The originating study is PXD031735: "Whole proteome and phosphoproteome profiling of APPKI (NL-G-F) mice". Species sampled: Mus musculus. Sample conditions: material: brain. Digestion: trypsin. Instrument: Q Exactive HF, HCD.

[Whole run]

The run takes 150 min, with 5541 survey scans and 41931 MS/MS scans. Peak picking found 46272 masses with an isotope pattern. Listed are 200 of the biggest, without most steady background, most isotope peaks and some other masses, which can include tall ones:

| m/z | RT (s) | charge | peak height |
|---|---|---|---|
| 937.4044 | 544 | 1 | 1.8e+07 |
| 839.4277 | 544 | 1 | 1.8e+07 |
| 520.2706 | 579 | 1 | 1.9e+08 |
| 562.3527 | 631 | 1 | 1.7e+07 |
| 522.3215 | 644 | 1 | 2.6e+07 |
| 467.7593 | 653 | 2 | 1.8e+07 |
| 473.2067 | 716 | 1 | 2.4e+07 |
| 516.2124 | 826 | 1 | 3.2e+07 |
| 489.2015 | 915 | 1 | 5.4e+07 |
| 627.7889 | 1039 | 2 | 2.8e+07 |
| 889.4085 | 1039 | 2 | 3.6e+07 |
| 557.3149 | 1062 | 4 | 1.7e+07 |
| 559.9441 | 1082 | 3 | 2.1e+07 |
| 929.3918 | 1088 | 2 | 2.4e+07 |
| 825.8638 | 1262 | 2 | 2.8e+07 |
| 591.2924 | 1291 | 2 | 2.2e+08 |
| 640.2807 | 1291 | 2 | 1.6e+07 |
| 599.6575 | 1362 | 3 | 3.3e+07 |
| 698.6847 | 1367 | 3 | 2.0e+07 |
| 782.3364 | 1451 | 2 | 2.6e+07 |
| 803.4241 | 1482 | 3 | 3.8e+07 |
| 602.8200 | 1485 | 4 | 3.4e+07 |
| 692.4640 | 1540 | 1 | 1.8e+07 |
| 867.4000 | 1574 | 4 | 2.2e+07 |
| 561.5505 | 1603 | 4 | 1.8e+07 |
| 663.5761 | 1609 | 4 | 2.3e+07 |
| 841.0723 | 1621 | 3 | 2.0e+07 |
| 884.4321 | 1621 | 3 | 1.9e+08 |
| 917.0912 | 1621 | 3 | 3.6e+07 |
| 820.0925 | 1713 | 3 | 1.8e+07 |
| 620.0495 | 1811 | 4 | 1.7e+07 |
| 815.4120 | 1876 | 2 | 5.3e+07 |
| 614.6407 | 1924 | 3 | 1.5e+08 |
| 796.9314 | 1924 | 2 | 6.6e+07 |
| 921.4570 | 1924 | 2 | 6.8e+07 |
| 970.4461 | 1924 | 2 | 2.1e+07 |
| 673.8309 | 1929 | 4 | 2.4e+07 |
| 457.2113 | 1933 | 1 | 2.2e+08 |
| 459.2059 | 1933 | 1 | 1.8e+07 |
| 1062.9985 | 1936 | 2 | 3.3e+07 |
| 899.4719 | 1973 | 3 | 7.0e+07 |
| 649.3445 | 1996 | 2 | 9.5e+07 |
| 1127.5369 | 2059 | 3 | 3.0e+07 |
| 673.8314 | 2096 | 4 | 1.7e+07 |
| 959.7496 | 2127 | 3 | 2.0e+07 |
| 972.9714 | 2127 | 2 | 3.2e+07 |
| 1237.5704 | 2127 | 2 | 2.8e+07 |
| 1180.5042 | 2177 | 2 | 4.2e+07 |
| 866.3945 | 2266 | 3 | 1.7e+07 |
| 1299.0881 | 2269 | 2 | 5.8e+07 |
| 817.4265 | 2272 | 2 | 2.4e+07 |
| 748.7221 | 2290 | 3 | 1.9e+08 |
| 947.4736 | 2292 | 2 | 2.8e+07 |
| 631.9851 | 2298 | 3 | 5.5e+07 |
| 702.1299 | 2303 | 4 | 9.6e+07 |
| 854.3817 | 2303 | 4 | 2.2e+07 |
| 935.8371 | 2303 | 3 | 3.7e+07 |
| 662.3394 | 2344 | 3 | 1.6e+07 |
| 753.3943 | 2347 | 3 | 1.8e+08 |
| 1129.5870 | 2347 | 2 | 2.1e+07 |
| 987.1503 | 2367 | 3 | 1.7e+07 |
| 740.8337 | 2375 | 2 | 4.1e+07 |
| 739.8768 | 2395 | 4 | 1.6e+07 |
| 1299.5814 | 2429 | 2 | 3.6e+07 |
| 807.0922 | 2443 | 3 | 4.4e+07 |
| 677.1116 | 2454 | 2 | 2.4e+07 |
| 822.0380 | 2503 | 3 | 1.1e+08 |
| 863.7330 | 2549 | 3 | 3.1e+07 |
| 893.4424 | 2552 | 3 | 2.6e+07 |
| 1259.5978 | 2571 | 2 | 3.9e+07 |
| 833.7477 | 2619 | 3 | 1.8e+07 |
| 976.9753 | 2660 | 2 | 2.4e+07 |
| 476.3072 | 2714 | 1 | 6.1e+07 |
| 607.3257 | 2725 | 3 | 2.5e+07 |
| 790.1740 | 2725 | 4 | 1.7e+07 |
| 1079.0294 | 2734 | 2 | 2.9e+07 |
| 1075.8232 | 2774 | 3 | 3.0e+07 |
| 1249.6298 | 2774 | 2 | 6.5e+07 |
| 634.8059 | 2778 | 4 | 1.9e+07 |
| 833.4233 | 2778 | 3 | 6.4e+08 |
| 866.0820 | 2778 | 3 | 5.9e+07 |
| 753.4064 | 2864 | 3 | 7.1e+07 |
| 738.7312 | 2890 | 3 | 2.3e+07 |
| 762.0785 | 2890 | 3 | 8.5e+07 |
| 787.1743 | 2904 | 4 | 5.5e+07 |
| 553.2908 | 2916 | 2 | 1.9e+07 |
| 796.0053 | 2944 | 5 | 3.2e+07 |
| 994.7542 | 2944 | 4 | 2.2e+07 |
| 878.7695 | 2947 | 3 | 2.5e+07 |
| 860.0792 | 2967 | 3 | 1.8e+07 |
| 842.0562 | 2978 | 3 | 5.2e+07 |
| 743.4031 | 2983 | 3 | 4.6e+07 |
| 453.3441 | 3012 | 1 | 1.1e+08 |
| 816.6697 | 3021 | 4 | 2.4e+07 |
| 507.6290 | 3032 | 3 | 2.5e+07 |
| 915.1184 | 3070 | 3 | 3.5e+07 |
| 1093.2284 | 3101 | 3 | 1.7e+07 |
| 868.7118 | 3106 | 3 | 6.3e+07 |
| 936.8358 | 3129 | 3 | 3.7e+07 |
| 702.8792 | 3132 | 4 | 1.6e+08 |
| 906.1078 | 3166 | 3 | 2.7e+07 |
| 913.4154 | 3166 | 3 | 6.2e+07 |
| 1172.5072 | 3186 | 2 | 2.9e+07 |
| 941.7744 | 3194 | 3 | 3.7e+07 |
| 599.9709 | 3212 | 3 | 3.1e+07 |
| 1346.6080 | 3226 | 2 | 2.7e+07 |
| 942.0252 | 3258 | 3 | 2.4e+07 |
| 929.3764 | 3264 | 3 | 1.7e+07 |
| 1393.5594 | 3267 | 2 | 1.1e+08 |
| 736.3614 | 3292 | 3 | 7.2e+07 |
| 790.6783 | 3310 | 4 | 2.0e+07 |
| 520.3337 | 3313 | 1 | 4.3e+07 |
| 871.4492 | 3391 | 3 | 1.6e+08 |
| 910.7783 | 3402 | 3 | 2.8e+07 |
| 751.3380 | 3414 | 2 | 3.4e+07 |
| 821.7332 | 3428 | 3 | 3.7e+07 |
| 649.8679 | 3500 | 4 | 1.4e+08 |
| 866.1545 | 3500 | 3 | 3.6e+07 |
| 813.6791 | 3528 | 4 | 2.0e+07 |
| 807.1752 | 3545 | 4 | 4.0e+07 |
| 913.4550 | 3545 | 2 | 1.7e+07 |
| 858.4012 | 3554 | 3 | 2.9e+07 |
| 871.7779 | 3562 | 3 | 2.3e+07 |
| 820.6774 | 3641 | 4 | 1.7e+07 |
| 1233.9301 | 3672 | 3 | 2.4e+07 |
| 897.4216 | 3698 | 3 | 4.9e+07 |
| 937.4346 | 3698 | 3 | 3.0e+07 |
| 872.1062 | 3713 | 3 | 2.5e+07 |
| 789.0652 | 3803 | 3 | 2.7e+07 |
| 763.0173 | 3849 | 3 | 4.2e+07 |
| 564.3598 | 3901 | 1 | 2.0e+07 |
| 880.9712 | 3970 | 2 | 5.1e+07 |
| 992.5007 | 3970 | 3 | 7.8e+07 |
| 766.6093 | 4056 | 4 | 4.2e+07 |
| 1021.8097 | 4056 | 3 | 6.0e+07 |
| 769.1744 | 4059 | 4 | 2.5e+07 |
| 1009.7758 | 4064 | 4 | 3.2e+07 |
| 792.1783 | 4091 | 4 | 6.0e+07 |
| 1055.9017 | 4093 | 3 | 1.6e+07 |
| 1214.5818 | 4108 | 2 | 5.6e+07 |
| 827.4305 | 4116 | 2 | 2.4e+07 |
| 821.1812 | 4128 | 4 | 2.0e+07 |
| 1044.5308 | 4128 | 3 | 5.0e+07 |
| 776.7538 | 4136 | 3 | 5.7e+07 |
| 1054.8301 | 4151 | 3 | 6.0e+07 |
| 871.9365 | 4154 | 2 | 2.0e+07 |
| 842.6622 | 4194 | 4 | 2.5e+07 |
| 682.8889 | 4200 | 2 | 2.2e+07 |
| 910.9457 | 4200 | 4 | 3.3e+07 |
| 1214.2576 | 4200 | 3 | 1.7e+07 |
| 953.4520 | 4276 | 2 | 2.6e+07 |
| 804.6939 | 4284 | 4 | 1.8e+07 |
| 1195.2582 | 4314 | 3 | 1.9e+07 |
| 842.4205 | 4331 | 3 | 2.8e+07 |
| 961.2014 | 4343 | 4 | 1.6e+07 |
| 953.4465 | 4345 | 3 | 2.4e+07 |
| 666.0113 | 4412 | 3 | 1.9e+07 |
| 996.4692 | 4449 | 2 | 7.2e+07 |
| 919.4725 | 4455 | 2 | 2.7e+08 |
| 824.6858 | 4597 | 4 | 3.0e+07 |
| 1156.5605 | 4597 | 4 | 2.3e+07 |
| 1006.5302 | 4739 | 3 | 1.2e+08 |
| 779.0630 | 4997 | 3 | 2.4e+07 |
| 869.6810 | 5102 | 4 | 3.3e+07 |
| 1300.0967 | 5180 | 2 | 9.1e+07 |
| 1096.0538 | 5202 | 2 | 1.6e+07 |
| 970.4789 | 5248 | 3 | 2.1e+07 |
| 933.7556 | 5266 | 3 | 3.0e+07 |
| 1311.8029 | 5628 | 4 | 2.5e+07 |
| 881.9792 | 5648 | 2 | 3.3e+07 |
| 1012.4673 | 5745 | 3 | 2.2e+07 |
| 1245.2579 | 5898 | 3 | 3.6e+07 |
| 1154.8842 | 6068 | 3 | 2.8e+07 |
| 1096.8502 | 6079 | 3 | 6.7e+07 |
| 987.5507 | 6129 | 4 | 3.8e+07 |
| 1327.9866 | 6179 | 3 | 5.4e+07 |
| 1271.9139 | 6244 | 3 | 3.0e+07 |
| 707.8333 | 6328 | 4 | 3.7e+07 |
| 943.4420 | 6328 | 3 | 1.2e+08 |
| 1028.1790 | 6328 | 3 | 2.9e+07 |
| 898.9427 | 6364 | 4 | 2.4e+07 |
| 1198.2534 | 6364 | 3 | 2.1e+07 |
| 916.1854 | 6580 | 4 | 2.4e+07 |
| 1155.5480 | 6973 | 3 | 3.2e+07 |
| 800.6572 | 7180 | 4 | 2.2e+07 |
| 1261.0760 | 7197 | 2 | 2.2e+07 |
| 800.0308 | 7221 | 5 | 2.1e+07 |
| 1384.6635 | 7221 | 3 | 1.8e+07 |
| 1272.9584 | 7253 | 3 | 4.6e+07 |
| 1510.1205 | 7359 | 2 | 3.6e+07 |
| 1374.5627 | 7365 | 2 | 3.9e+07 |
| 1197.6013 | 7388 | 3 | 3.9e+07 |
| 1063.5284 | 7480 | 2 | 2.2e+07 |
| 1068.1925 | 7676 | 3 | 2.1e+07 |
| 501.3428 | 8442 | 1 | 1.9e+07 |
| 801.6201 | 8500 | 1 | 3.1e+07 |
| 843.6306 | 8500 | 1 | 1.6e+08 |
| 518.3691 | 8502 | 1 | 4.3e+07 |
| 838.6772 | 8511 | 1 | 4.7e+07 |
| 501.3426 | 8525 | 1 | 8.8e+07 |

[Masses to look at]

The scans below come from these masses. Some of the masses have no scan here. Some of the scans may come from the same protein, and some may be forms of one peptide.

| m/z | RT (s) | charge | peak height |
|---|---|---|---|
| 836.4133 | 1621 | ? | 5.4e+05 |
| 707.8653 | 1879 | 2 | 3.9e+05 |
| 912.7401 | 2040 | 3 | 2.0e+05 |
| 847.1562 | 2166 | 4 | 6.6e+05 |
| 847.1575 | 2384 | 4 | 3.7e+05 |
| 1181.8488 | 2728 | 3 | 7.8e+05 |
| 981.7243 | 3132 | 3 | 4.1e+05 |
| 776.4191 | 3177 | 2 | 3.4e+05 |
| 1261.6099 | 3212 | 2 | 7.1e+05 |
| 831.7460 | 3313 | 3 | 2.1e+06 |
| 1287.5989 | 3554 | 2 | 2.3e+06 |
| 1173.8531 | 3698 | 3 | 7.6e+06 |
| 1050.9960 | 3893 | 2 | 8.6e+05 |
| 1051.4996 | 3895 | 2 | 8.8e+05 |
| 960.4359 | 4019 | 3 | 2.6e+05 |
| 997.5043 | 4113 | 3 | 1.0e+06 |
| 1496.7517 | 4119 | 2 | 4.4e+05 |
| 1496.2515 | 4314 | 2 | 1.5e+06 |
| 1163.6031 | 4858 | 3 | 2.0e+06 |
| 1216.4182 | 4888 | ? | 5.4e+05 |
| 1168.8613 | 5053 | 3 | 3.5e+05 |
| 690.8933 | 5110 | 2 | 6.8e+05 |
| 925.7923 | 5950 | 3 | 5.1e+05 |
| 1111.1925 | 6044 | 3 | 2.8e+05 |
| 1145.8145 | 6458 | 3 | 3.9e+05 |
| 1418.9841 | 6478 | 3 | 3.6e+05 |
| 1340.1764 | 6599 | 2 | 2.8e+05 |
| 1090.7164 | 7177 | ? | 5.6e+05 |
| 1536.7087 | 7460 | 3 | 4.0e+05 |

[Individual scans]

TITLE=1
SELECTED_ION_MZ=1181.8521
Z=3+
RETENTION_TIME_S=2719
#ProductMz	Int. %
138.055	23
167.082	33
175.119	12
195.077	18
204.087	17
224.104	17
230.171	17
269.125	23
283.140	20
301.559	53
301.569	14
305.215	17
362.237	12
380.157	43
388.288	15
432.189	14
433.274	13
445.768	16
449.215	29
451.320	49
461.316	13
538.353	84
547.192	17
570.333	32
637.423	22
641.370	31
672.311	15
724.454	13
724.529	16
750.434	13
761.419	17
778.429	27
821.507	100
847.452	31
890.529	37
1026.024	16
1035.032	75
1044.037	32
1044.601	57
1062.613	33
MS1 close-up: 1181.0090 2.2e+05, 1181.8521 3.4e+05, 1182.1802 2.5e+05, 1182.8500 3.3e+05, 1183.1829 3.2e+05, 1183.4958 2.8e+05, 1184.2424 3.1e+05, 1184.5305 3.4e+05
Fragment assignments: 821.507 (y5), 538.353 (y2), 1044.601 (y8-H3PO4), 451.320 (y1), 890.529 (y6-H3PO4), 570.333 (b3), 641.370 (b4), 847.452 (b6-H2O), 778.429 (b5), 637.423 (y3), 283.140 (internal-PGQ), 305.215 (intact tag), 445.768 (y6-H3PO4 2+), 433.274 (b2), 750.434 (a5), 724.454 (y4), 362.237 (b1)
Putative peptide: (+304.21)-GAHAHSGPTS(+79.97)AGS(+79.97)S(+79.97)SVPSPGQPGS(+79.97)PSVSK(+304.21) (very low, 20%); or (+304.21)-GAHAHSGPT(+79.97)S(+79.97)AGS(+79.97)SSVPSPGQPGS(+79.97)PSVSK(+304.21) (very low, 10%); or (+304.21)-GAHAHSGPT(+79.97)SAGS(+79.97)S(+79.97)SVPSPGQPGS(+79.97)PSVSK(+304.21) (very low, 10%); or (+304.21)-GAHAHSGPT(+79.97)S(+79.97)AGSS(+79.97)SVPSPGQPGS(+79.97)PSVSK(+304.21) (very low, 10%); or anything else (low, 50%)
From: Protein piccolo (Pclo, Q9QYX7), if the peptide is right

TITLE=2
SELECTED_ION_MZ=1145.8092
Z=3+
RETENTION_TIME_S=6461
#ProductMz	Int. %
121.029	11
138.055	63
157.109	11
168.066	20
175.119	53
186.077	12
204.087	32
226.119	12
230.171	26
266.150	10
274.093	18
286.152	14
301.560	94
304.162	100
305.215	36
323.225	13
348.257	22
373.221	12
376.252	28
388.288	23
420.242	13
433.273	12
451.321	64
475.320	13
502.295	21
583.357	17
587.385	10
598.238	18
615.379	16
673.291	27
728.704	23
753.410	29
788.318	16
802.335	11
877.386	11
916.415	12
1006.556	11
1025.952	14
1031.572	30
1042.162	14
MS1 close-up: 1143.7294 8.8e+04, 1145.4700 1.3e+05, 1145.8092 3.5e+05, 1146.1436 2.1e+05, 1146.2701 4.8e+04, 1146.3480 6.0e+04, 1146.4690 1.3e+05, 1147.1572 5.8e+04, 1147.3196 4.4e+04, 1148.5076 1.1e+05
Fragment assignments: none
Putative peptide: unassigned

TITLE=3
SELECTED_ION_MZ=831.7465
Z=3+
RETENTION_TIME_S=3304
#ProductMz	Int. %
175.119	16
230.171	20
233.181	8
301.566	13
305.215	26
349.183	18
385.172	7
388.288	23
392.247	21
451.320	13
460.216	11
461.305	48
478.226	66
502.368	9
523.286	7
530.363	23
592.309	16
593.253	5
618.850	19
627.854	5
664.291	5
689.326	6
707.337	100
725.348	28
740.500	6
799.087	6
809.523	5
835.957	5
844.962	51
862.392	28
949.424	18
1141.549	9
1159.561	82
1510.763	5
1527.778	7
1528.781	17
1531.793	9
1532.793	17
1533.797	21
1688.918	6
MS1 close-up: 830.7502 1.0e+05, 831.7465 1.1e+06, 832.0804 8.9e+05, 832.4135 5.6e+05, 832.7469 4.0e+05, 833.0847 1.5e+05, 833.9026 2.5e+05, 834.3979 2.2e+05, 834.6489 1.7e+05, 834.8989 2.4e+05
Fragment assignments: 707.337 (b4-H3PO4), 1159.561 (y11), 478.226 (y4), 844.962 (y13 2+), 862.392 (y8), 305.215 (intact tag), 530.363 (internal-PK(+304.21)), 392.247 (b1), 618.850 (b6-H3PO4 2+), 949.424 (y9), 349.183 (y3), 175.119 (y1), 592.309 (b3-H3PO4), 460.216 (y4-H2O), 1141.549 (y11-H2O), 502.368 (internal-PK(+304.21)-CO), 385.172 (internal-PTAD), 1527.778 (b8-NH3), 523.286 (b2), 1688.918 (y13), 740.500 (internal-PK(+304.21)PL), 799.087 (precursor-H3PO4 3+), 593.253 (y5), 835.957 (y13-H2O 2+), 664.291 (y6)
Putative peptide: (+304.21)-SMS(+79.97)DPK(+304.21)PLSPTADESSR (very high, 99%)
From: Protein piccolo (Pclo, Q9QYX7)

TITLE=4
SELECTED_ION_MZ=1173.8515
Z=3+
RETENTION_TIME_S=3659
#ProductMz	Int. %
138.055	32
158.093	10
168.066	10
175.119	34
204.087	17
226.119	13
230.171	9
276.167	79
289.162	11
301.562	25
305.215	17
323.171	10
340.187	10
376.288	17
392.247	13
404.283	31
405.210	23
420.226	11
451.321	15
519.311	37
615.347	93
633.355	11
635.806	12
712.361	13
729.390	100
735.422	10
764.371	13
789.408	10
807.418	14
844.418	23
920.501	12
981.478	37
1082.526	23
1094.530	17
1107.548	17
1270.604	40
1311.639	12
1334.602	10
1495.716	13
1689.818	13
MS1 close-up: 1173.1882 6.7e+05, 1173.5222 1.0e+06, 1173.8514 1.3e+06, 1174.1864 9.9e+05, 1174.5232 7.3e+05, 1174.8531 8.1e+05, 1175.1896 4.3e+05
Fragment assignments: 1270.604 (y12-CH4SO), 175.119 (y1), 305.215 (intact tag), 1495.716 (y14-CH4SO), 392.247 (b1), 1689.818 (y16-CH4SO), 289.162 (y2), 158.093 (y1-NH3), 735.422 (b4), 1334.602 (y12)
Putative peptide: (+304.21)-SLTEM(+15.99)S(+79.97)SDFGHSSPPPQPPSM(+15.99)NSLSSENR (very low, 25%); or (+304.21)-SLTEM(+15.99)SS(+79.97)DFGHSSPPPQPPSM(+15.99)NSLSSENR (very low, 15%); or (+304.21)-SLTEM(+15.99)SSDFGHSS(+79.97)PPPQPPSM(+15.99)NSLSSENR (very low, 15%); or anything else (low, 45%)
From: Ubiquitin carboxyl-terminal hydrolase CYLD (Cyld, Q80TQ2), if the peptide is right

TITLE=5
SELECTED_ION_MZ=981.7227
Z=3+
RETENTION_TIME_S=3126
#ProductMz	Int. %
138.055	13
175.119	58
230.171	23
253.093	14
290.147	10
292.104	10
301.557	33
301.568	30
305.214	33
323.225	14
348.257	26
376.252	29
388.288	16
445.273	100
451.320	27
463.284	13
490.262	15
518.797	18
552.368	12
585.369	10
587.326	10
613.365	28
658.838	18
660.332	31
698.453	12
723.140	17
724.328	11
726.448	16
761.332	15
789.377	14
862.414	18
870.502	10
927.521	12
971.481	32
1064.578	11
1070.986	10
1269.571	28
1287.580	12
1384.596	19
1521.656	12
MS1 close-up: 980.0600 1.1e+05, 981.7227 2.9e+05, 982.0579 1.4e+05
Fragment assignments: 445.273 (b2-H3PO4), 175.119 (y1), 305.214 (intact tag), 660.332 (y6-CH4SO), 376.252 (b1), 613.365 (b4-H3PO4), 348.257 (a1), 658.838 (b11-H3PO4 2+), 726.448 (b5-H3PO4), 490.262 (y4), 789.377 (y7-CH4SO), 253.093 (internal-HD), 927.521 (b8-H3PO4), 1064.578 (b9-H3PO4), 724.328 (y6), 870.502 (b7-H3PO4), 290.147 (y2)
Putative peptide: (+304.21)-AS(+79.97)PALGSGHHDGS(+79.97)GDS(+79.97)LEM(+15.99)SSLDR (moderate, 75%); or (+304.21)-AS(+79.97)PALGSGHHDGSGDS(+79.97)LEM(+15.99)S(+79.97)SLDR (very low, 5%); or anything else (very low, 20%)
From: Mitochondrial import receptor subunit TOM70 (Tomm70, Q9CZW5)

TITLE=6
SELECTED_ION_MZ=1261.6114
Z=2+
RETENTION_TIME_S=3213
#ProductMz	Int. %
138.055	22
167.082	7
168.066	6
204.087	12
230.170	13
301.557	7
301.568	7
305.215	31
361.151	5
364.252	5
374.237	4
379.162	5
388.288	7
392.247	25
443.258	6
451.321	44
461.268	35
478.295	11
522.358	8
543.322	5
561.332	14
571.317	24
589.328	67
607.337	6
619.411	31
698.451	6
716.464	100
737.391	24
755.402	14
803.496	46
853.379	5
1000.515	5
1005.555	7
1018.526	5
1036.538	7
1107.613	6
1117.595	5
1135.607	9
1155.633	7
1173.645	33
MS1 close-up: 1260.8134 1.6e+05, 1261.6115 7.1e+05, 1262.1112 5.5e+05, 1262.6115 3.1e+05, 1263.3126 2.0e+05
Fragment assignments: 716.464 (y4), 589.328 (b3-H3PO4), 803.496 (y5), 451.321 (y1), 461.268 (b2-H3PO4), 1173.645 (y9), 305.215 (intact tag), 619.411 (y3), 392.247 (b1), 522.358 (y2), 1005.555 (y7), 1155.633 (y9-H2O), 698.451 (y4-H2O), 364.252 (a1), 853.379 (b5-H3PO4)
Putative peptide: (+304.21)-SS(+79.97)QPS(+79.97)PTTVPASDSPPAK(+304.21) (moderate, 65%); or (+304.21)-SSQPS(+79.97)PTT(+79.97)VPASDSPPAK(+304.21) (very low, 10%); or (+304.21)-SS(+79.97)QPSPTT(+79.97)VPASDSPPAK(+304.21) (very low, 5%); or (+304.21)-SSQPS(+79.97)PT(+79.97)TVPASDSPPAK(+304.21) (very low, 5%)
From: MAP7 domain-containing protein 1 (Map7d1, A2AJI0)

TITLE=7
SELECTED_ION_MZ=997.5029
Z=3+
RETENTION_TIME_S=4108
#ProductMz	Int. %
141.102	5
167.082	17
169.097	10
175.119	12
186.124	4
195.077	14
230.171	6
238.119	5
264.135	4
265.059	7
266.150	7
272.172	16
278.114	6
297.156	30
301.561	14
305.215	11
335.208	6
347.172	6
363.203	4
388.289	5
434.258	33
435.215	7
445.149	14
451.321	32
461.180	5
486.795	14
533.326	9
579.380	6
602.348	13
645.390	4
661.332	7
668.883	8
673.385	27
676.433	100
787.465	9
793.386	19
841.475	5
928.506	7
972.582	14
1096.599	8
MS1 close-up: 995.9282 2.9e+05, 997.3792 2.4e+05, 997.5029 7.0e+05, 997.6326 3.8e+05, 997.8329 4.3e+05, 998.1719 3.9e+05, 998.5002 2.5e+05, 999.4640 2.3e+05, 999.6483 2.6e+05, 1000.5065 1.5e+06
Fragment assignments: 676.433 (y3), 434.258 (b1), 451.321 (y1), 297.156 (internal-PAQ), 673.385 (b4), 486.795 (y6 2+), 972.582 (y6), 602.348 (b3), 305.215 (intact tag), 169.097 (internal-PA), 787.465 (y4-NH3), 1096.599 (b9), 668.883 (y10-H3PO4 2+), 266.150 (internal-PAP), 265.059 (internal-PS(+79.97)), 928.506 (b7), 579.380 (y2), 461.180 (internal-PS(+79.97)PV), 841.475 (b6), 141.102 (internal-PA-CO), 645.390 (a4)
Putative peptide: (+304.21)-EPAAPASPAPS(+79.97)PVPS(+79.97)PTPAQPQK(+304.21) (low, 55%); or (+304.21)-EPAAPASPAPS(+79.97)PVPSPT(+79.97)PAQPQK(+304.21) (low, 40%)
From: MAP7 domain-containing protein 1 (Map7d1, A2AJI0)

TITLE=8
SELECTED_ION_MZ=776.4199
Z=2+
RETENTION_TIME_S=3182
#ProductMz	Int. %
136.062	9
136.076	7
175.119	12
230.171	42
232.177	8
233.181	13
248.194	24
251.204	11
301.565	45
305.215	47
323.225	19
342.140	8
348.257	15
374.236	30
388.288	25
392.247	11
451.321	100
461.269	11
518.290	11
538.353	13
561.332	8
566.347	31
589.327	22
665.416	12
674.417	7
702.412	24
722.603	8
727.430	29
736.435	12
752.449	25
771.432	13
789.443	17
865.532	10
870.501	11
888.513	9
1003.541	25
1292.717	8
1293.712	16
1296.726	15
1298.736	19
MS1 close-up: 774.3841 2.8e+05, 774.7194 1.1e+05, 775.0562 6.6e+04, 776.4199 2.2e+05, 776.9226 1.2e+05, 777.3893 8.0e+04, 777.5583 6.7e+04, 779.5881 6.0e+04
Fragment assignments: 451.321 (y1), 305.215 (intact tag), 566.347 (y2), 727.430 (precursor-H3PO4 2+), 1003.541 (b8-H3PO4), 752.449 (y4), 702.412 (b5-H3PO4), 589.327 (b4-H3PO4), 789.443 (b6-H3PO4), 665.416 (y3), 518.290 (b3-H3PO4), 461.269 (b2-H3PO4), 392.247 (b1), 865.532 (y5), 888.513 (b7-H3PO4)
Putative peptide: (+304.21)-SS(+79.97)GALSVDK(+304.21) (moderate, 80%); or (+304.21)-S(+79.97)SGALSVDK(+304.21) (very low, 20%)
From: Microtubule-associated protein 4 (Map4, P27546)

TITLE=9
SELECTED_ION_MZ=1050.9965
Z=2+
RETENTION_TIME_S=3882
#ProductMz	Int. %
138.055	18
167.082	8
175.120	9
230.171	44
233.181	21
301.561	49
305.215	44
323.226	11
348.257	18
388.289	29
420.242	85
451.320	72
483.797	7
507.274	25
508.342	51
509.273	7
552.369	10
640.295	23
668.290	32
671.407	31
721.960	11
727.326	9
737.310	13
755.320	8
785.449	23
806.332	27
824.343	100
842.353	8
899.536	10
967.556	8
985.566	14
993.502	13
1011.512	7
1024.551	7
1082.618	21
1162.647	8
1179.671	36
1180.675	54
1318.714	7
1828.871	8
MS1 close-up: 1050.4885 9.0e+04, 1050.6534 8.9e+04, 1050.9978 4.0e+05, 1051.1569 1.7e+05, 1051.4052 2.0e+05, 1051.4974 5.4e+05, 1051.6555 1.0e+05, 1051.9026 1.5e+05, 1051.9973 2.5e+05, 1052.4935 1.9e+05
Fragment assignments: 824.343 (b5-H3PO4), 420.242 (b1), 451.320 (y1), 508.342 (y2), 305.215 (intact tag), 1179.671 (y8), 668.290 (b3), 671.407 (y3), 507.274 (b2), 785.449 (y4), 640.295 (a3), 1082.618 (y7), 985.566 (y6), 737.310 (b4-H2O), 727.326 (a4), 755.320 (b4), 1162.647 (y8-NH3), 967.556 (y6-H2O), 509.273 (internal-PPSLN)
Putative peptide: [+304.2071]-DSC[+58.0055]SS[+79.9663]PPSLNYGK[+304.2071] (high, 90%)
From: Protein Shroom2 (Shroom2, A2ALU4)

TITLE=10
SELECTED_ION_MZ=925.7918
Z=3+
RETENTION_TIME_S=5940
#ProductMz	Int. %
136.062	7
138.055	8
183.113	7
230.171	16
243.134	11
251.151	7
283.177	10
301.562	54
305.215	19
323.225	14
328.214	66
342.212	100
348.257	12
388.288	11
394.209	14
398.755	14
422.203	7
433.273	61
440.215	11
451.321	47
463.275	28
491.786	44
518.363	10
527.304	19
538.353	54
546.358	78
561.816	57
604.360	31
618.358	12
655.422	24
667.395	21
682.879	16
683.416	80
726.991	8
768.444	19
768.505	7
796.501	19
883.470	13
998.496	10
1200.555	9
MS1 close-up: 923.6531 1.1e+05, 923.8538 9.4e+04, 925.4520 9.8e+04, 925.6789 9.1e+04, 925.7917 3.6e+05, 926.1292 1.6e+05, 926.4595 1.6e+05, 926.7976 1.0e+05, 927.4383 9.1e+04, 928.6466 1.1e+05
Fragment assignments: 342.212 (b3 2+), 683.416 (b3), 546.358 (b2), 433.273 (b1), 561.816 (b8-H3PO4 2+), 538.353 (y2), 451.321 (y1), 491.786 (b6 2+), 463.275 (b5 2+), 655.422 (a3), 667.395 (y3), 527.304 (b7 2+), 768.444 (y4), 305.215 (intact tag), 796.501 (b4), 682.879 (b10-H3PO4 2+), 398.755 (b4 2+), 883.470 (y5), 618.358 (b9-H3PO4 2+), 243.134 (internal-IE), 998.496 (y6), 518.363 (a2), 1200.555 (y8), 768.505 (a4), 251.151 (internal-LH)
Putative peptide: (+304.21)-QLHIEGAS(+79.97)LELSDDDTESK(+304.21) (very high, 99%)
From: Myosin-10 (Myh10, Q61879)

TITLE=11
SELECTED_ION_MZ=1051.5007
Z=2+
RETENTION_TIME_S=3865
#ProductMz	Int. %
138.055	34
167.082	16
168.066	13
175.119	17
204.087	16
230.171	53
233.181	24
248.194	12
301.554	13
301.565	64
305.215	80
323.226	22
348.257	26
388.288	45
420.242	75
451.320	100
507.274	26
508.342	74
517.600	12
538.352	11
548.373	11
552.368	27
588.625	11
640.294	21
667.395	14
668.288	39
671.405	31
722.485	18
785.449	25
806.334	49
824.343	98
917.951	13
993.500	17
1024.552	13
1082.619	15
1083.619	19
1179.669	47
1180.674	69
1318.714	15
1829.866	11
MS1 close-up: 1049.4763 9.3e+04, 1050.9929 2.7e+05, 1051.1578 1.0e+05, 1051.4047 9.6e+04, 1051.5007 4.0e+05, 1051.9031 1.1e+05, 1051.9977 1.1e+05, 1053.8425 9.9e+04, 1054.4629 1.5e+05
Fragment assignments: 451.320 (y1), 824.343 (b5-H3PO4), 305.215 (intact tag), 420.242 (b1), 508.342 (y2), 1180.674 (y8 13C), 1179.669 (y8), 668.288 (b3), 671.405 (y3), 507.274 (b2), 785.449 (y4), 640.294 (a3), 1083.619 (y7 13C), 1082.619 (y7)
Putative peptide: [+304.2071]-DSC[+58.0055]SS[+79.9663]PPSLNYGK[+304.2071] picked at isotope +1 (moderate, 80%); or [+304.2071]-DSC[+58.0055]S[+79.9663]SPPSLNYGK[+304.2071] picked at isotope +1 (very low, 10%)
From: Protein Shroom2 (Shroom2, A2ALU4)

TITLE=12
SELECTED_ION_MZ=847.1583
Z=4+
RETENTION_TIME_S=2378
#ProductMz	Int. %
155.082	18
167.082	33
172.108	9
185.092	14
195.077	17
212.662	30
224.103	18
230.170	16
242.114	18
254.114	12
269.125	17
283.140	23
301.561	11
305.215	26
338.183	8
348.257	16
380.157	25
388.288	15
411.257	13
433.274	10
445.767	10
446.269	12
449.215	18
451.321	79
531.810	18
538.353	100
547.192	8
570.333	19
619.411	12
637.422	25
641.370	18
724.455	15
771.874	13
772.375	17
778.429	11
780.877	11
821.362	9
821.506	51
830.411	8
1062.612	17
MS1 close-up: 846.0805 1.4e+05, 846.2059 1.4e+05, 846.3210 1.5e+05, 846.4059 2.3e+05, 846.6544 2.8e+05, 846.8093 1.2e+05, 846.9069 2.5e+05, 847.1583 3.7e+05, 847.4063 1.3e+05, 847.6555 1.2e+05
Fragment assignments: 538.353 (y2), 451.321 (y1), 821.506 (y5), 167.082 (internal-SP-H2O), 305.215 (intact tag), 637.422 (y3), 283.140 (internal-PGQ), 570.333 (b3), 224.103 (internal-PGS-H2O), 641.370 (b4), 242.114 (internal-PGS), 531.810 (y8 2+), 155.082 (internal-GP), 1062.612 (y8), 724.455 (y4), 185.092 (internal-SP), 411.257 (y5 2+), 446.269 (y6-H2O 2+ 13C), 619.411 (y3-H2O), 778.429 (b5), 445.767 (y6-H2O 2+), 433.274 (b2), 547.192 (internal-PS(+79.97)PGQ)
Putative peptide: (+304.21)-GAHAHS(+79.97)GPTSAGSSSVPS(+79.97)PGQPGSPSVSK(+304.21) picked at isotope +2 (very low, 10%); or (+304.21)-GAHAHSGPTSAGSSS(+79.97)VPS(+79.97)PGQPGSPSVSK(+304.21) picked at isotope +2 (very low, 10%); or (+304.21)-GAHAHSGPTS(+79.97)AGSSSVPS(+79.97)PGQPGSPSVSK(+304.21) picked at isotope +2 (very low, 10%); or (+304.21)-GAHAHSGPTSAGSS(+79.97)SVPS(+79.97)PGQPGSPSVSK(+304.21) picked at isotope +2 (very low, 10%); or anything else (low, 60%)
From: Protein piccolo (Pclo, Q9QYX7), if the peptide is right

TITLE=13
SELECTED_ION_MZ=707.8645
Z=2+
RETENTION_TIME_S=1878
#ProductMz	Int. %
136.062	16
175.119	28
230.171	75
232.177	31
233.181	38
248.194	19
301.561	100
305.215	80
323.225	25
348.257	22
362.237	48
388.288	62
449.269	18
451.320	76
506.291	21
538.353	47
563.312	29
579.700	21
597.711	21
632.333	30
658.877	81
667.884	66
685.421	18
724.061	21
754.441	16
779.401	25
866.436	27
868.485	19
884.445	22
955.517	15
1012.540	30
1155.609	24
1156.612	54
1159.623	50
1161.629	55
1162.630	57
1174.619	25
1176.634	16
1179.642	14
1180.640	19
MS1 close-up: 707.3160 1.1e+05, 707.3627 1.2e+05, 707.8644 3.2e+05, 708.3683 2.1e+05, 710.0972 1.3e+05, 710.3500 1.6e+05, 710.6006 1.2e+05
Fragment assignments: 658.877 (precursor-H3PO4 2+), 305.215 (intact tag), 451.320 (y1), 362.237 (b1), 538.353 (y2), 632.333 (b5-H3PO4), 563.312 (b4), 866.436 (b7-H3PO4), 779.401 (b6-H3PO4), 506.291 (b3), 868.485 (y6-H3PO4), 449.269 (b2), 685.421 (y3), 754.441 (y4-H3PO4), 955.517 (y7-H3PO4)
Putative peptide: (+304.21)-GSGGS(+79.97)FSK(+304.21) (very high, 99%)
From: Secretory carrier-associated membrane protein 5 (Scamp5, Q9JKD3)

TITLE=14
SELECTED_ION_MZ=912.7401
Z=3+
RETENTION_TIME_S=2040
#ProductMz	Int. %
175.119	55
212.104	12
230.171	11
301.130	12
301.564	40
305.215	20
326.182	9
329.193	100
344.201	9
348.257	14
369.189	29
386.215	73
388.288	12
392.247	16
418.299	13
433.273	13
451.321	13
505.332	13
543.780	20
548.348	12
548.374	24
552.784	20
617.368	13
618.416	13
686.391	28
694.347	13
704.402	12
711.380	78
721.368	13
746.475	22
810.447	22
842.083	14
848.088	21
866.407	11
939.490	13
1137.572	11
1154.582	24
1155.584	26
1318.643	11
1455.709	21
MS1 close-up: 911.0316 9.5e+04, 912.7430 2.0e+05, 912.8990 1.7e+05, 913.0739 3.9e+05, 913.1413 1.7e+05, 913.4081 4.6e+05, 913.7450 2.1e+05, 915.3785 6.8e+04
Fragment assignments: 711.380 (y6), 386.215 (y3), 175.119 (y1), 369.189 (y3-NH3), 1155.584 (y10 13C), 1154.582 (y10), 810.447 (y7), 552.784 (b8-H3PO4 2+), 305.215 (intact tag), 392.247 (b1), 939.490 (y8), 617.368 (b3-H3PO4), 694.347 (y6-NH3), 704.402 (b4-H3PO4), 212.104 (internal-PN), 548.348 (b2)
Putative peptide: (+304.21)-SRS(+79.97)SPSTDHY(+79.97)SQEVPVEPNR (very low, 35%); or (+304.21)-SRSS(+79.97)PSTDHY(+79.97)SQEVPVEPNR (very low, 35%); or (+304.21)-SRSSPS(+79.97)TDHY(+79.97)SQEVPVEPNR (very low, 5%); or anything else (very low, 25%)
From: Protein Shroom2 (Shroom2, A2ALU4), if the peptide is right

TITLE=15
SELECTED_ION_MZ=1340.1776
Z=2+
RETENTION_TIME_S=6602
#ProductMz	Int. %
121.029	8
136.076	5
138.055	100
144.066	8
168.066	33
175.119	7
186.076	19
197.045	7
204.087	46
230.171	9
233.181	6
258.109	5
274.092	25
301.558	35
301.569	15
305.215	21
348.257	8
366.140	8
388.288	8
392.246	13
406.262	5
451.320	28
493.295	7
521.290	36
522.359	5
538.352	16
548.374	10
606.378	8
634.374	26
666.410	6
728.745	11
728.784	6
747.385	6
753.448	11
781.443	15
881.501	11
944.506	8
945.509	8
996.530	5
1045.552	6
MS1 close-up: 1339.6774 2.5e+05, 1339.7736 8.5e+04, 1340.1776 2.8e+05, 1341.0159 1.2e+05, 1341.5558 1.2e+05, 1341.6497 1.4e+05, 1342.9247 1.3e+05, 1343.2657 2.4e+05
Fragment assignments: 521.290 (b2), 451.320 (y1), 634.374 (b3), 305.215 (intact tag), 538.352 (y2), 781.443 (b4), 392.246 (b1), 753.448 (a4), 881.501 (y5), 606.378 (a3), 945.509 (b5 13C), 944.506 (b5), 493.295 (a2), 666.410 (y3), 1045.552 (b6), 996.530 (y6), 136.076 (imm Y)
Putative peptide: (+304.21)-SELFYTLNGS(+79.97)SVDSQQSK(+304.21) picked at isotope +1 (low, 45%); or (+304.21)-SELFYTLNGSS(+79.97)VDSQQSK(+304.21) picked at isotope +1 (very low, 35%); or (+304.21)-SELFYT(+79.97)LNGSSVDSQQSK(+304.21) picked at isotope +1 (very low, 5%); or anything else (very low, 15%)
From: Ubiquitin carboxyl-terminal hydrolase CYLD (Cyld, Q80TQ2)

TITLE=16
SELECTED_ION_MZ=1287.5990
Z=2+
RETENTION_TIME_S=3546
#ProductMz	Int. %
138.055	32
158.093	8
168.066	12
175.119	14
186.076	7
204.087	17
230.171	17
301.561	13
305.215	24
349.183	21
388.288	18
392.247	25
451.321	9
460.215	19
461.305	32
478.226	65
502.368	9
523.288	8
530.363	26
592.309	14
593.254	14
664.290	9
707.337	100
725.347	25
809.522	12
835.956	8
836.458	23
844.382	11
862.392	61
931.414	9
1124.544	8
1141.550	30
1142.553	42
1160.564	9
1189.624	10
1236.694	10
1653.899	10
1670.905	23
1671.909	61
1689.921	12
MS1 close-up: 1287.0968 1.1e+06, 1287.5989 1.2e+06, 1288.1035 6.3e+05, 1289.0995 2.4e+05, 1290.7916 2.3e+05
Fragment assignments: 707.337 (b4-H3PO4), 478.226 (y4), 1671.909 (y13-H3PO4 13C), 862.392 (y8), 1142.553 (y11-H3PO4 13C), 1141.550 (y11-H3PO4), 530.363 (internal-PK(+304.21)), 392.247 (b1), 305.215 (intact tag), 836.458 (y13-H3PO4 2+ 13C), 1670.905 (y13-H3PO4), 349.183 (y3), 460.215 (y4-H2O), 175.119 (y1), 593.254 (y5), 592.309 (b3-H3PO4), 844.382 (y8-H2O), 1236.694 (b6-H3PO4), 502.368 (internal-PK(+304.21)-CO), 664.290 (y6), 931.414 (y9-H3PO4), 158.093 (y1-NH3), 835.956 (y13-H3PO4 2+), 523.288 (b2)
Putative peptide: (+304.21)-SMS(+79.97)DPK(+304.21)PLS(+79.97)PTADESSR picked at isotope +1 (high, 95%)
From: Protein piccolo (Pclo, Q9QYX7)

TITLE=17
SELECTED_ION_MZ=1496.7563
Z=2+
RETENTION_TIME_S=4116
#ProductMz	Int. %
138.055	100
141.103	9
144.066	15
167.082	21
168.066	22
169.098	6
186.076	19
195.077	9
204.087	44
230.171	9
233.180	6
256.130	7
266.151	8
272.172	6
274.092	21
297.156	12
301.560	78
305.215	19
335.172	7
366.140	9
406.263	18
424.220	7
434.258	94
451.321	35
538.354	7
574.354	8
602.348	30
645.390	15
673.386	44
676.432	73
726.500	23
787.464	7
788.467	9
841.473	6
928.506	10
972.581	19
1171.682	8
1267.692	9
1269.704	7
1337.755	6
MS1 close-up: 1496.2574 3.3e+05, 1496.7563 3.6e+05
Fragment assignments: 434.258 (b1), 676.432 (y3), 673.386 (b4), 451.321 (y1), 602.348 (b3), 972.581 (y6), 305.215 (intact tag), 406.263 (a1), 645.390 (a4), 297.156 (internal-PAQ), 928.506 (b7), 788.467 (y4-NH3 13C), 574.354 (a3), 266.151 (internal-PAP), 787.464 (y4-NH3), 424.220 (internal-PASPA), 256.130 (internal-PAS), 841.473 (b6)
Putative peptide: (+304.21)-EPAAPASPAPSPVPS(+79.97)PT(+79.97)PAQPQK(+304.21) picked at isotope +2 (very low, 30%); or (+304.21)-EPAAPASPAPS(+79.97)PVPSPT(+79.97)PAQPQK(+304.21) picked at isotope +2 (very low, 30%); or (+304.21)-EPAAPASPAPS(+79.97)PVPS(+79.97)PTPAQPQK(+304.21) picked at isotope +2 (very low, 15%); or (+304.21)-EPAAPAS(+79.97)PAPSPVPSPT(+79.97)PAQPQK(+304.21) picked at isotope +2 (very low, 5%); or anything else (very low, 20%)
From: MAP7 domain-containing protein 1 (Map7d1, A2AJI0)

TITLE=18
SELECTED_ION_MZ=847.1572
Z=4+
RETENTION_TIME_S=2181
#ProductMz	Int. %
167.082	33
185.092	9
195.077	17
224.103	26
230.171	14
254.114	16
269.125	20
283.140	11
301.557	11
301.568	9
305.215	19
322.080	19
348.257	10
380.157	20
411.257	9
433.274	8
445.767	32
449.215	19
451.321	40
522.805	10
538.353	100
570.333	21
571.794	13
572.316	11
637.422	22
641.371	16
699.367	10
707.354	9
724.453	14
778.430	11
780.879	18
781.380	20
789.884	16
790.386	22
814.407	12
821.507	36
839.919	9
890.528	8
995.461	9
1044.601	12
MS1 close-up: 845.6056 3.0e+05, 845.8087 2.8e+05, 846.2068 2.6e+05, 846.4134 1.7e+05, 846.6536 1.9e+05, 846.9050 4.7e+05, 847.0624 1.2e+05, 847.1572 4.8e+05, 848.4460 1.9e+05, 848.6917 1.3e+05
Fragment assignments: 538.353 (y2), 451.321 (y1), 821.507 (y5), 167.082 (internal-PS-H2O), 445.767 (y6-H3PO4 2+), 637.422 (y3), 790.386 (b15-H3PO4 2+ 13C), 570.333 (b3), 322.080 (internal-PGS(+79.97)), 305.215 (intact tag), 641.371 (b4), 789.884 (b15-H3PO4 2+), 724.453 (y4), 571.794 (y8 2+), 1044.601 (y8-H3PO4), 283.140 (internal-PGQ), 778.430 (b5), 522.805 (y8-H3PO4 2+), 411.257 (y5 2+), 185.092 (internal-PS), 890.528 (y6-H3PO4), 433.274 (b2)
Putative peptide: (+304.21)-GAHAHSGPTSAGSSS(+79.97)VPSPGQPGS(+79.97)PSVSK(+304.21) picked at isotope +2 (very low, 20%); or (+304.21)-GAHAHS(+79.97)GPTSAGSSSVPSPGQPGS(+79.97)PSVSK(+304.21) picked at isotope +2 (very low, 20%); or (+304.21)-GAHAHSGPTS(+79.97)AGSSSVPSPGQPGS(+79.97)PSVSK(+304.21) picked at isotope +2 (very low, 10%); or (+304.21)-GAHAHSGPTSAGS(+79.97)SSVPSPGQPGS(+79.97)PSVSK(+304.21) picked at isotope +2 (very low, 10%); or anything else (low, 40%)
From: Protein piccolo (Pclo, Q9QYX7), if the peptide is right

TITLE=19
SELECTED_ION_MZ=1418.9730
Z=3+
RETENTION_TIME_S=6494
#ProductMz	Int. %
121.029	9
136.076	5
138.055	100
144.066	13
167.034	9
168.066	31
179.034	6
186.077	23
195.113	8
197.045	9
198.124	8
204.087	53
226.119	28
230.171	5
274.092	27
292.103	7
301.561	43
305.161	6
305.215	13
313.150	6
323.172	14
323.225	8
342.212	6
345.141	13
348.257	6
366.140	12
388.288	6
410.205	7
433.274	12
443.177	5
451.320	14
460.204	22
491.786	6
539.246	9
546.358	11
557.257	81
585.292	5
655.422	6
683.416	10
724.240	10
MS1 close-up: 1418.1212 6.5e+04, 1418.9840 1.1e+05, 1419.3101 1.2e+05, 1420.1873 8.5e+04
Fragment assignments: none
Putative peptide: unassigned

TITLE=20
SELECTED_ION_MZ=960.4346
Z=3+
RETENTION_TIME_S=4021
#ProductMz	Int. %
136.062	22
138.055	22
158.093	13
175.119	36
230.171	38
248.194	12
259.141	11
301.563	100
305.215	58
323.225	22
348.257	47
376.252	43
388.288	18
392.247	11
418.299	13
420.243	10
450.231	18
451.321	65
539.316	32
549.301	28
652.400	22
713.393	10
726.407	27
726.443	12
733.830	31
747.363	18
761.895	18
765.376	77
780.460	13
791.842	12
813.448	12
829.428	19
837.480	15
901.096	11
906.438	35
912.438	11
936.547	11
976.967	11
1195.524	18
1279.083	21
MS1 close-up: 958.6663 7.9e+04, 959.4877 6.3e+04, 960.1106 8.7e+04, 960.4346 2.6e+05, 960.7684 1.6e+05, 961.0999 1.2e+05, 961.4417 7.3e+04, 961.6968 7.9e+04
Fragment assignments: 765.376 (y7), 305.215 (intact tag), 348.257 (a1), 376.252 (b1), 175.119 (y1), 539.316 (b2), 549.301 (y5), 652.400 (b3), 747.363 (y7-H2O), 450.231 (y4), 761.895 (b11 2+), 837.480 (b5), 780.460 (b4), 158.093 (y1-NH3), 259.141 (y2-NH3), 936.547 (b6)
Putative peptide: (+304.21)-AYLQGVAEDRDYM(+15.99)S(+79.97)DSEVSSTR (moderate, 65%); or (+304.21)-AYLQGVAEDRDY(+79.97)M(+15.99)SDSEVSSTR (very low, 30%); or (+304.21)-AYLQGVAEDRDYM(+15.99)SDS(+79.97)EVSSTR (very low, 5%)
From: Protein piccolo (Pclo, Q9QYX7)

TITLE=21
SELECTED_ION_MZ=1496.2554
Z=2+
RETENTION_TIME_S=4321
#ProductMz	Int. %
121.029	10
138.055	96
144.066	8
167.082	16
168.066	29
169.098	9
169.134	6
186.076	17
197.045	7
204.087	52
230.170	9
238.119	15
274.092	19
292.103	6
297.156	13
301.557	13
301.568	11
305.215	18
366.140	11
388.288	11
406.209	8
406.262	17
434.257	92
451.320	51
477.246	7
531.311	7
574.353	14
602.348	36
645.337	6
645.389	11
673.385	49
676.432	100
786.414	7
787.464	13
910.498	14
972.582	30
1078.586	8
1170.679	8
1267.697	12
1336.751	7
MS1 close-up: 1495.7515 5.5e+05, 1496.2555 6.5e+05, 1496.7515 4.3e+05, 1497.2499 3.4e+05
Fragment assignments: 676.432 (y3), 434.257 (b1), 451.320 (y1), 673.385 (b4), 602.348 (b3), 972.582 (y6), 305.215 (intact tag), 406.262 (a1), 574.353 (a3), 910.498 (b7-H3PO4), 297.156 (internal-PAQ), 787.464 (y4-NH3), 645.389 (a4), 169.098 (internal-PA), 1078.586 (b9-H3PO4), 1170.679 (y8), 1336.751 (y10-H3PO4), 531.311 (b2)
Putative peptide: (+304.21)-EPAAPAS(+79.97)PAPSPVPS(+79.97)PTPAQPQK(+304.21) picked at isotope +1 (moderate, 75%); or (+304.21)-EPAAPAS(+79.97)PAPS(+79.97)PVPSPTPAQPQK(+304.21) picked at isotope +1 (very low, 10%); or (+304.21)-EPAAPAS(+79.97)PAPSPVPSPT(+79.97)PAQPQK(+304.21) picked at isotope +1 (very low, 5%); or (+304.21)-EPAAPASPAPS(+79.97)PVPS(+79.97)PTPAQPQK(+304.21) picked at isotope +1 (very low, 5%)
From: MAP7 domain-containing protein 1 (Map7d1, A2AJI0)

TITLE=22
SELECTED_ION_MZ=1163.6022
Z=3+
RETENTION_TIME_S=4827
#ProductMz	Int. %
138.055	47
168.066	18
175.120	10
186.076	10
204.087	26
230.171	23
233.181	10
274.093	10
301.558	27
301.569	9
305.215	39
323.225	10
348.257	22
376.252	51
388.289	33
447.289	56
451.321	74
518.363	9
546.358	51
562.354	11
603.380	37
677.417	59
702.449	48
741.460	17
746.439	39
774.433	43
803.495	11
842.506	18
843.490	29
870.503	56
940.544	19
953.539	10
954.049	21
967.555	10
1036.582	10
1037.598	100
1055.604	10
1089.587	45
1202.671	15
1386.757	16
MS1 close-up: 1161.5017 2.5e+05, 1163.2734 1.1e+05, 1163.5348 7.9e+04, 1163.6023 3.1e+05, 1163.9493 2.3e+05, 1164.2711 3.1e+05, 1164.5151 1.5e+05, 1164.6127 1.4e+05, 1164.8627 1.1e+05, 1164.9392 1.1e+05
Fragment assignments: 1037.598 (y7-H3PO4), 451.321 (y1), 677.417 (y3), 870.503 (internal-PPNK(+304.21)E), 447.289 (b2), 376.252 (b1), 546.358 (b3), 702.449 (b5), 1089.587 (b9), 746.439 (y4-H3PO4), 305.215 (intact tag), 603.380 (b4), 843.490 (y5-H3PO4), 348.257 (a1), 954.049 (y12-H3PO4 2+), 940.544 (y6-H3PO4), 842.506 (b7-H2O), 741.460 (internal-PPNK(+304.21)), 1386.757 (b12-H3PO4), 1202.671 (b10), 803.495 (b6), 562.354 (y2-H2O), 967.555 (internal-PPNK(+304.21)EP), 518.363 (a3)
Putative peptide: (+304.21)-AAVGVTGNDITT(+79.97)PPNK(+304.21)EPPPS(+79.97)PEK(+304.21) (high, 90%); or (+304.21)-AAVGVTGNDIT(+79.97)TPPNK(+304.21)EPPPS(+79.97)PEK(+304.21) (very low, 10%)
From: Microtubule-associated protein 4 (Map4, P27546)

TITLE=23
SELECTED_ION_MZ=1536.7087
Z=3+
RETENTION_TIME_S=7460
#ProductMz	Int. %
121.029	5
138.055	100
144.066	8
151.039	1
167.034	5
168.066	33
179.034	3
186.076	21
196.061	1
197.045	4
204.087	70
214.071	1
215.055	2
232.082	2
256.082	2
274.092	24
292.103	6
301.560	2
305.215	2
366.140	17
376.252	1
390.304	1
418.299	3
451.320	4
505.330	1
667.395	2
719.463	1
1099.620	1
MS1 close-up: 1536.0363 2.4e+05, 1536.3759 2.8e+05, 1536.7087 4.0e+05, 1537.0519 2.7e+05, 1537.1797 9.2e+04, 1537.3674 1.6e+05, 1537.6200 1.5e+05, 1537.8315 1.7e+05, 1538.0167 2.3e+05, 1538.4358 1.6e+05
Fragment assignments: none
Putative peptide: unassigned

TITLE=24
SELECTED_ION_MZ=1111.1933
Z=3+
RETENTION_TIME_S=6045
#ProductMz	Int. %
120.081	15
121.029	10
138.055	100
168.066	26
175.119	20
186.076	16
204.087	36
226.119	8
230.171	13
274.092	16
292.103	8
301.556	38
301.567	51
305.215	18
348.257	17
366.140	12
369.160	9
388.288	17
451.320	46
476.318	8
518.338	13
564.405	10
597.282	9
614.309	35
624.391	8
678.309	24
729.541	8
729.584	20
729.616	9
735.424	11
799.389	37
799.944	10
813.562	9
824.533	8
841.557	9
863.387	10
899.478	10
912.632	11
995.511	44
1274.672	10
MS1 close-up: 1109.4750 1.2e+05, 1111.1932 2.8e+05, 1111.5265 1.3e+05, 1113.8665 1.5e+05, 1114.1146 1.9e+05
Fragment assignments: 995.511 (y10-CH4SO), 799.389 (y8-CH4SO), 614.309 (y6-CH4SO), 678.309 (y6), 175.119 (y1), 305.215 (intact tag), 518.338 (b2), 735.424 (b11 2+), 799.944 (b12 2+), 863.387 (y8), 841.557 (b5), 813.562 (a5), 824.533 (b5-NH3)
Putative peptide: (+304.21)-GRIPIVAQNSEEES(+79.97)PLS(+79.97)PVGQPM(+15.99)GMAR picked at isotope +1 (low, 45%); or (+304.21)-GRIPIVAQNSEEES(+79.97)PLS(+79.97)PVGQPMGM(+15.99)AR picked at isotope +1 (low, 45%)
From: Protein piccolo (Pclo, Q9QYX7)

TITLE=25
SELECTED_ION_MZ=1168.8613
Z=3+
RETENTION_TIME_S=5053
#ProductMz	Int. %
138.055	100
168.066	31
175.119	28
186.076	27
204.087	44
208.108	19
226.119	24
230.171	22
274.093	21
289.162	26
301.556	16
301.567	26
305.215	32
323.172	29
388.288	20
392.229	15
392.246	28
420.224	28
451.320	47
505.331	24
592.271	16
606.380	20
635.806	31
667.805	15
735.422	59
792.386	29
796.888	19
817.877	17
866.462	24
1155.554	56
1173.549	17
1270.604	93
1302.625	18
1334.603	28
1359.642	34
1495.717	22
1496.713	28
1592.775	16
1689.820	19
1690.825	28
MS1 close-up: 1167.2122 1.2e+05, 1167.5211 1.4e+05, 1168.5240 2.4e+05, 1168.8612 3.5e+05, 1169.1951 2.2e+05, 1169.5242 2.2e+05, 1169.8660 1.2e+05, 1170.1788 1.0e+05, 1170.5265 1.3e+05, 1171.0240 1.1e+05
Fragment assignments: 1270.604 (y12-CH4SO), 735.422 (b4), 1155.554 (b8), 1359.642 (b10), 305.215 (intact tag), 635.806 (y12-CH4SO 2+), 792.386 (y7), 323.172 (internal-PPQ), 1334.603 (y12), 392.246 (b1), 1496.713 (b11), 1690.825 (y16-CH4SO 13C), 420.224 (internal-PPPQ), 175.119 (y1), 289.162 (y2), 866.462 (b5), 505.331 (b2), 1495.717 (y14-CH4SO), 606.380 (b3), 1689.820 (y16-CH4SO), 1302.625 (b9), 1173.549 (y11-CH4SO), 1592.775 (y15-CH4SO), 592.271 (y5), 667.805 (y12 2+)
Putative peptide: (+304.21)-SLTEMSSDFGHSS(+79.97)PPPQPPSM(+15.99)NSLSSENR picked at isotope +1 (moderate, 80%); or (+304.21)-SLTEMSSDFGHS(+79.97)SPPPQPPSM(+15.99)NSLSSENR picked at isotope +1 (very low, 15%)
From: Ubiquitin carboxyl-terminal hydrolase CYLD (Cyld, Q80TQ2)

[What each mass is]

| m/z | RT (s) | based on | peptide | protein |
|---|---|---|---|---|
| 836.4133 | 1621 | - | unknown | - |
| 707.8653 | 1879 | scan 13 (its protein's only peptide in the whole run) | (+304.21)-GSGGS(+79.97)FSK(+304.21) | Scamp5 (rests on one peptide) |
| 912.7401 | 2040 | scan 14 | (+304.21)-SRS(+79.97)SPSTDHY(+79.97)SQEVPVEPNR (only a guess) | Shroom2, if the peptide is right |
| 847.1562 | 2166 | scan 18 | (+304.21)-GAHAHSGPTSAGSSS(+79.97)VPSPGQPGS(+79.97)PSVSK(+304.21) picked at isotope +2 (only a guess) | Pclo, if the peptide is right |
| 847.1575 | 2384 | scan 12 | (+304.21)-GAHAHS(+79.97)GPTSAGSSSVPS(+79.97)PGQPGSPSVSK(+304.21) picked at isotope +2 (only a guess) | Pclo, if the peptide is right |
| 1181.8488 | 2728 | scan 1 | (+304.21)-GAHAHSGPTS(+79.97)AGS(+79.97)S(+79.97)SVPSPGQPGS(+79.97)PSVSK(+304.21) (only a guess) | Pclo, if the peptide is right |
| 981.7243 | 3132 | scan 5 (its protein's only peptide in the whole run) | (+304.21)-AS(+79.97)PALGSGHHDGS(+79.97)GDS(+79.97)LEM(+15.99)SSLDR (site uncertain) | Tomm70 (rests on one peptide) |
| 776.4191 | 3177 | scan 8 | (+304.21)-SS(+79.97)GALSVDK(+304.21) (site uncertain) | Map4 |
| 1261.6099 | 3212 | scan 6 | (+304.21)-SS(+79.97)QPS(+79.97)PTTVPASDSPPAK(+304.21) (site uncertain) | Map7d1 |
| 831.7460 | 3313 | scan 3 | (+304.21)-SMS(+79.97)DPK(+304.21)PLSPTADESSR | Pclo |
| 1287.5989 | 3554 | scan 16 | (+304.21)-SMS(+79.97)DPK(+304.21)PLS(+79.97)PTADESSR picked at isotope +1 | Pclo |
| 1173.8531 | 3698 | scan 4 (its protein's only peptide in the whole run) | (+304.21)-SLTEM(+15.99)S(+79.97)SDFGHSSPPPQPPSM(+15.99)NSLSSENR (only a guess) | Cyld, if the peptide is right (rests on one peptide) |
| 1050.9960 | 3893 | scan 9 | [+304.2071]-DSC[+58.0055]SS[+79.9663]PPSLNYGK[+304.2071] | Shroom2 |
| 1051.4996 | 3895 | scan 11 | [+304.2071]-DSC[+58.0055]SS[+79.9663]PPSLNYGK[+304.2071] picked at isotope +1 (site uncertain) | Shroom2 |
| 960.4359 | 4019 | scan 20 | (+304.21)-AYLQGVAEDRDYM(+15.99)S(+79.97)DSEVSSTR (site uncertain) | Pclo |
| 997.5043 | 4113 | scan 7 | (+304.21)-EPAAPASPAPS(+79.97)PVPS(+79.97)PTPAQPQK(+304.21) (site uncertain) | Map7d1 |
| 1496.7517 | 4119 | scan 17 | (+304.21)-EPAAPASPAPSPVPS(+79.97)PT(+79.97)PAQPQK(+304.21) picked at isotope +2 (site uncertain) | Map7d1 |
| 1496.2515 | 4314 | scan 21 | (+304.21)-EPAAPAS(+79.97)PAPSPVPS(+79.97)PTPAQPQK(+304.21) picked at isotope +1 (site uncertain) | Map7d1 |
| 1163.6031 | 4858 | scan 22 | (+304.21)-AAVGVTGNDITT(+79.97)PPNK(+304.21)EPPPS(+79.97)PEK(+304.21) (site uncertain) | Map4 |
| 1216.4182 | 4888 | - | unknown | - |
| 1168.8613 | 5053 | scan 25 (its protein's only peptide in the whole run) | (+304.21)-SLTEMSSDFGHSS(+79.97)PPPQPPSM(+15.99)NSLSSENR picked at isotope +1 (site uncertain) | Cyld (rests on one peptide) |
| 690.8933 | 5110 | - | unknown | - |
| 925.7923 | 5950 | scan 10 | (+304.21)-QLHIEGAS(+79.97)LELSDDDTESK(+304.21) | Myh10 |
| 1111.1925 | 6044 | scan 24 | (+304.21)-GRIPIVAQNSEEES(+79.97)PLS(+79.97)PVGQPM(+15.99)GMAR picked at isotope +1 (site uncertain) | Pclo |
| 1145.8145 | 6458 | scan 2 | unknown | - |
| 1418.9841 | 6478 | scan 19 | unknown | - |
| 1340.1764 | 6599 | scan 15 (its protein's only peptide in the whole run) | (+304.21)-SELFYTLNGS(+79.97)SVDSQQSK(+304.21) picked at isotope +1 (site uncertain) | Cyld (rests on one peptide) |
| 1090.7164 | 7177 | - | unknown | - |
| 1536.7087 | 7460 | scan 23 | unknown | - |

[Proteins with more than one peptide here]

- Scans 3, 16, 20 and 24: 3 peptides of Protein piccolo (Pclo, Q9QYX7). These scans cover residues 3608-3624, 3750-3771 and 4277-4303 of its 5068 residues. Scans 1, 12 and 18 may belong here too.
- Scans 6, 7, 17 and 21: 2 peptides of MAP7 domain-containing protein 1 (Map7d1, A2AJI0). These scans cover residues 114-131 and 538-560 of its 846 residues.
- Scans 8 and 22: 2 peptides of Microtubule-associated protein 4 (Map4, P27546). These scans cover residues 647-670 and 871-879 of its 1125 residues.
- Scans 15 and 25: 2 peptides of Ubiquitin carboxyl-terminal hydrolase CYLD (Cyld, Q80TQ2). These scans cover residues 349-366 and 383-411 of its 952 residues. Scan 4 may belong here too.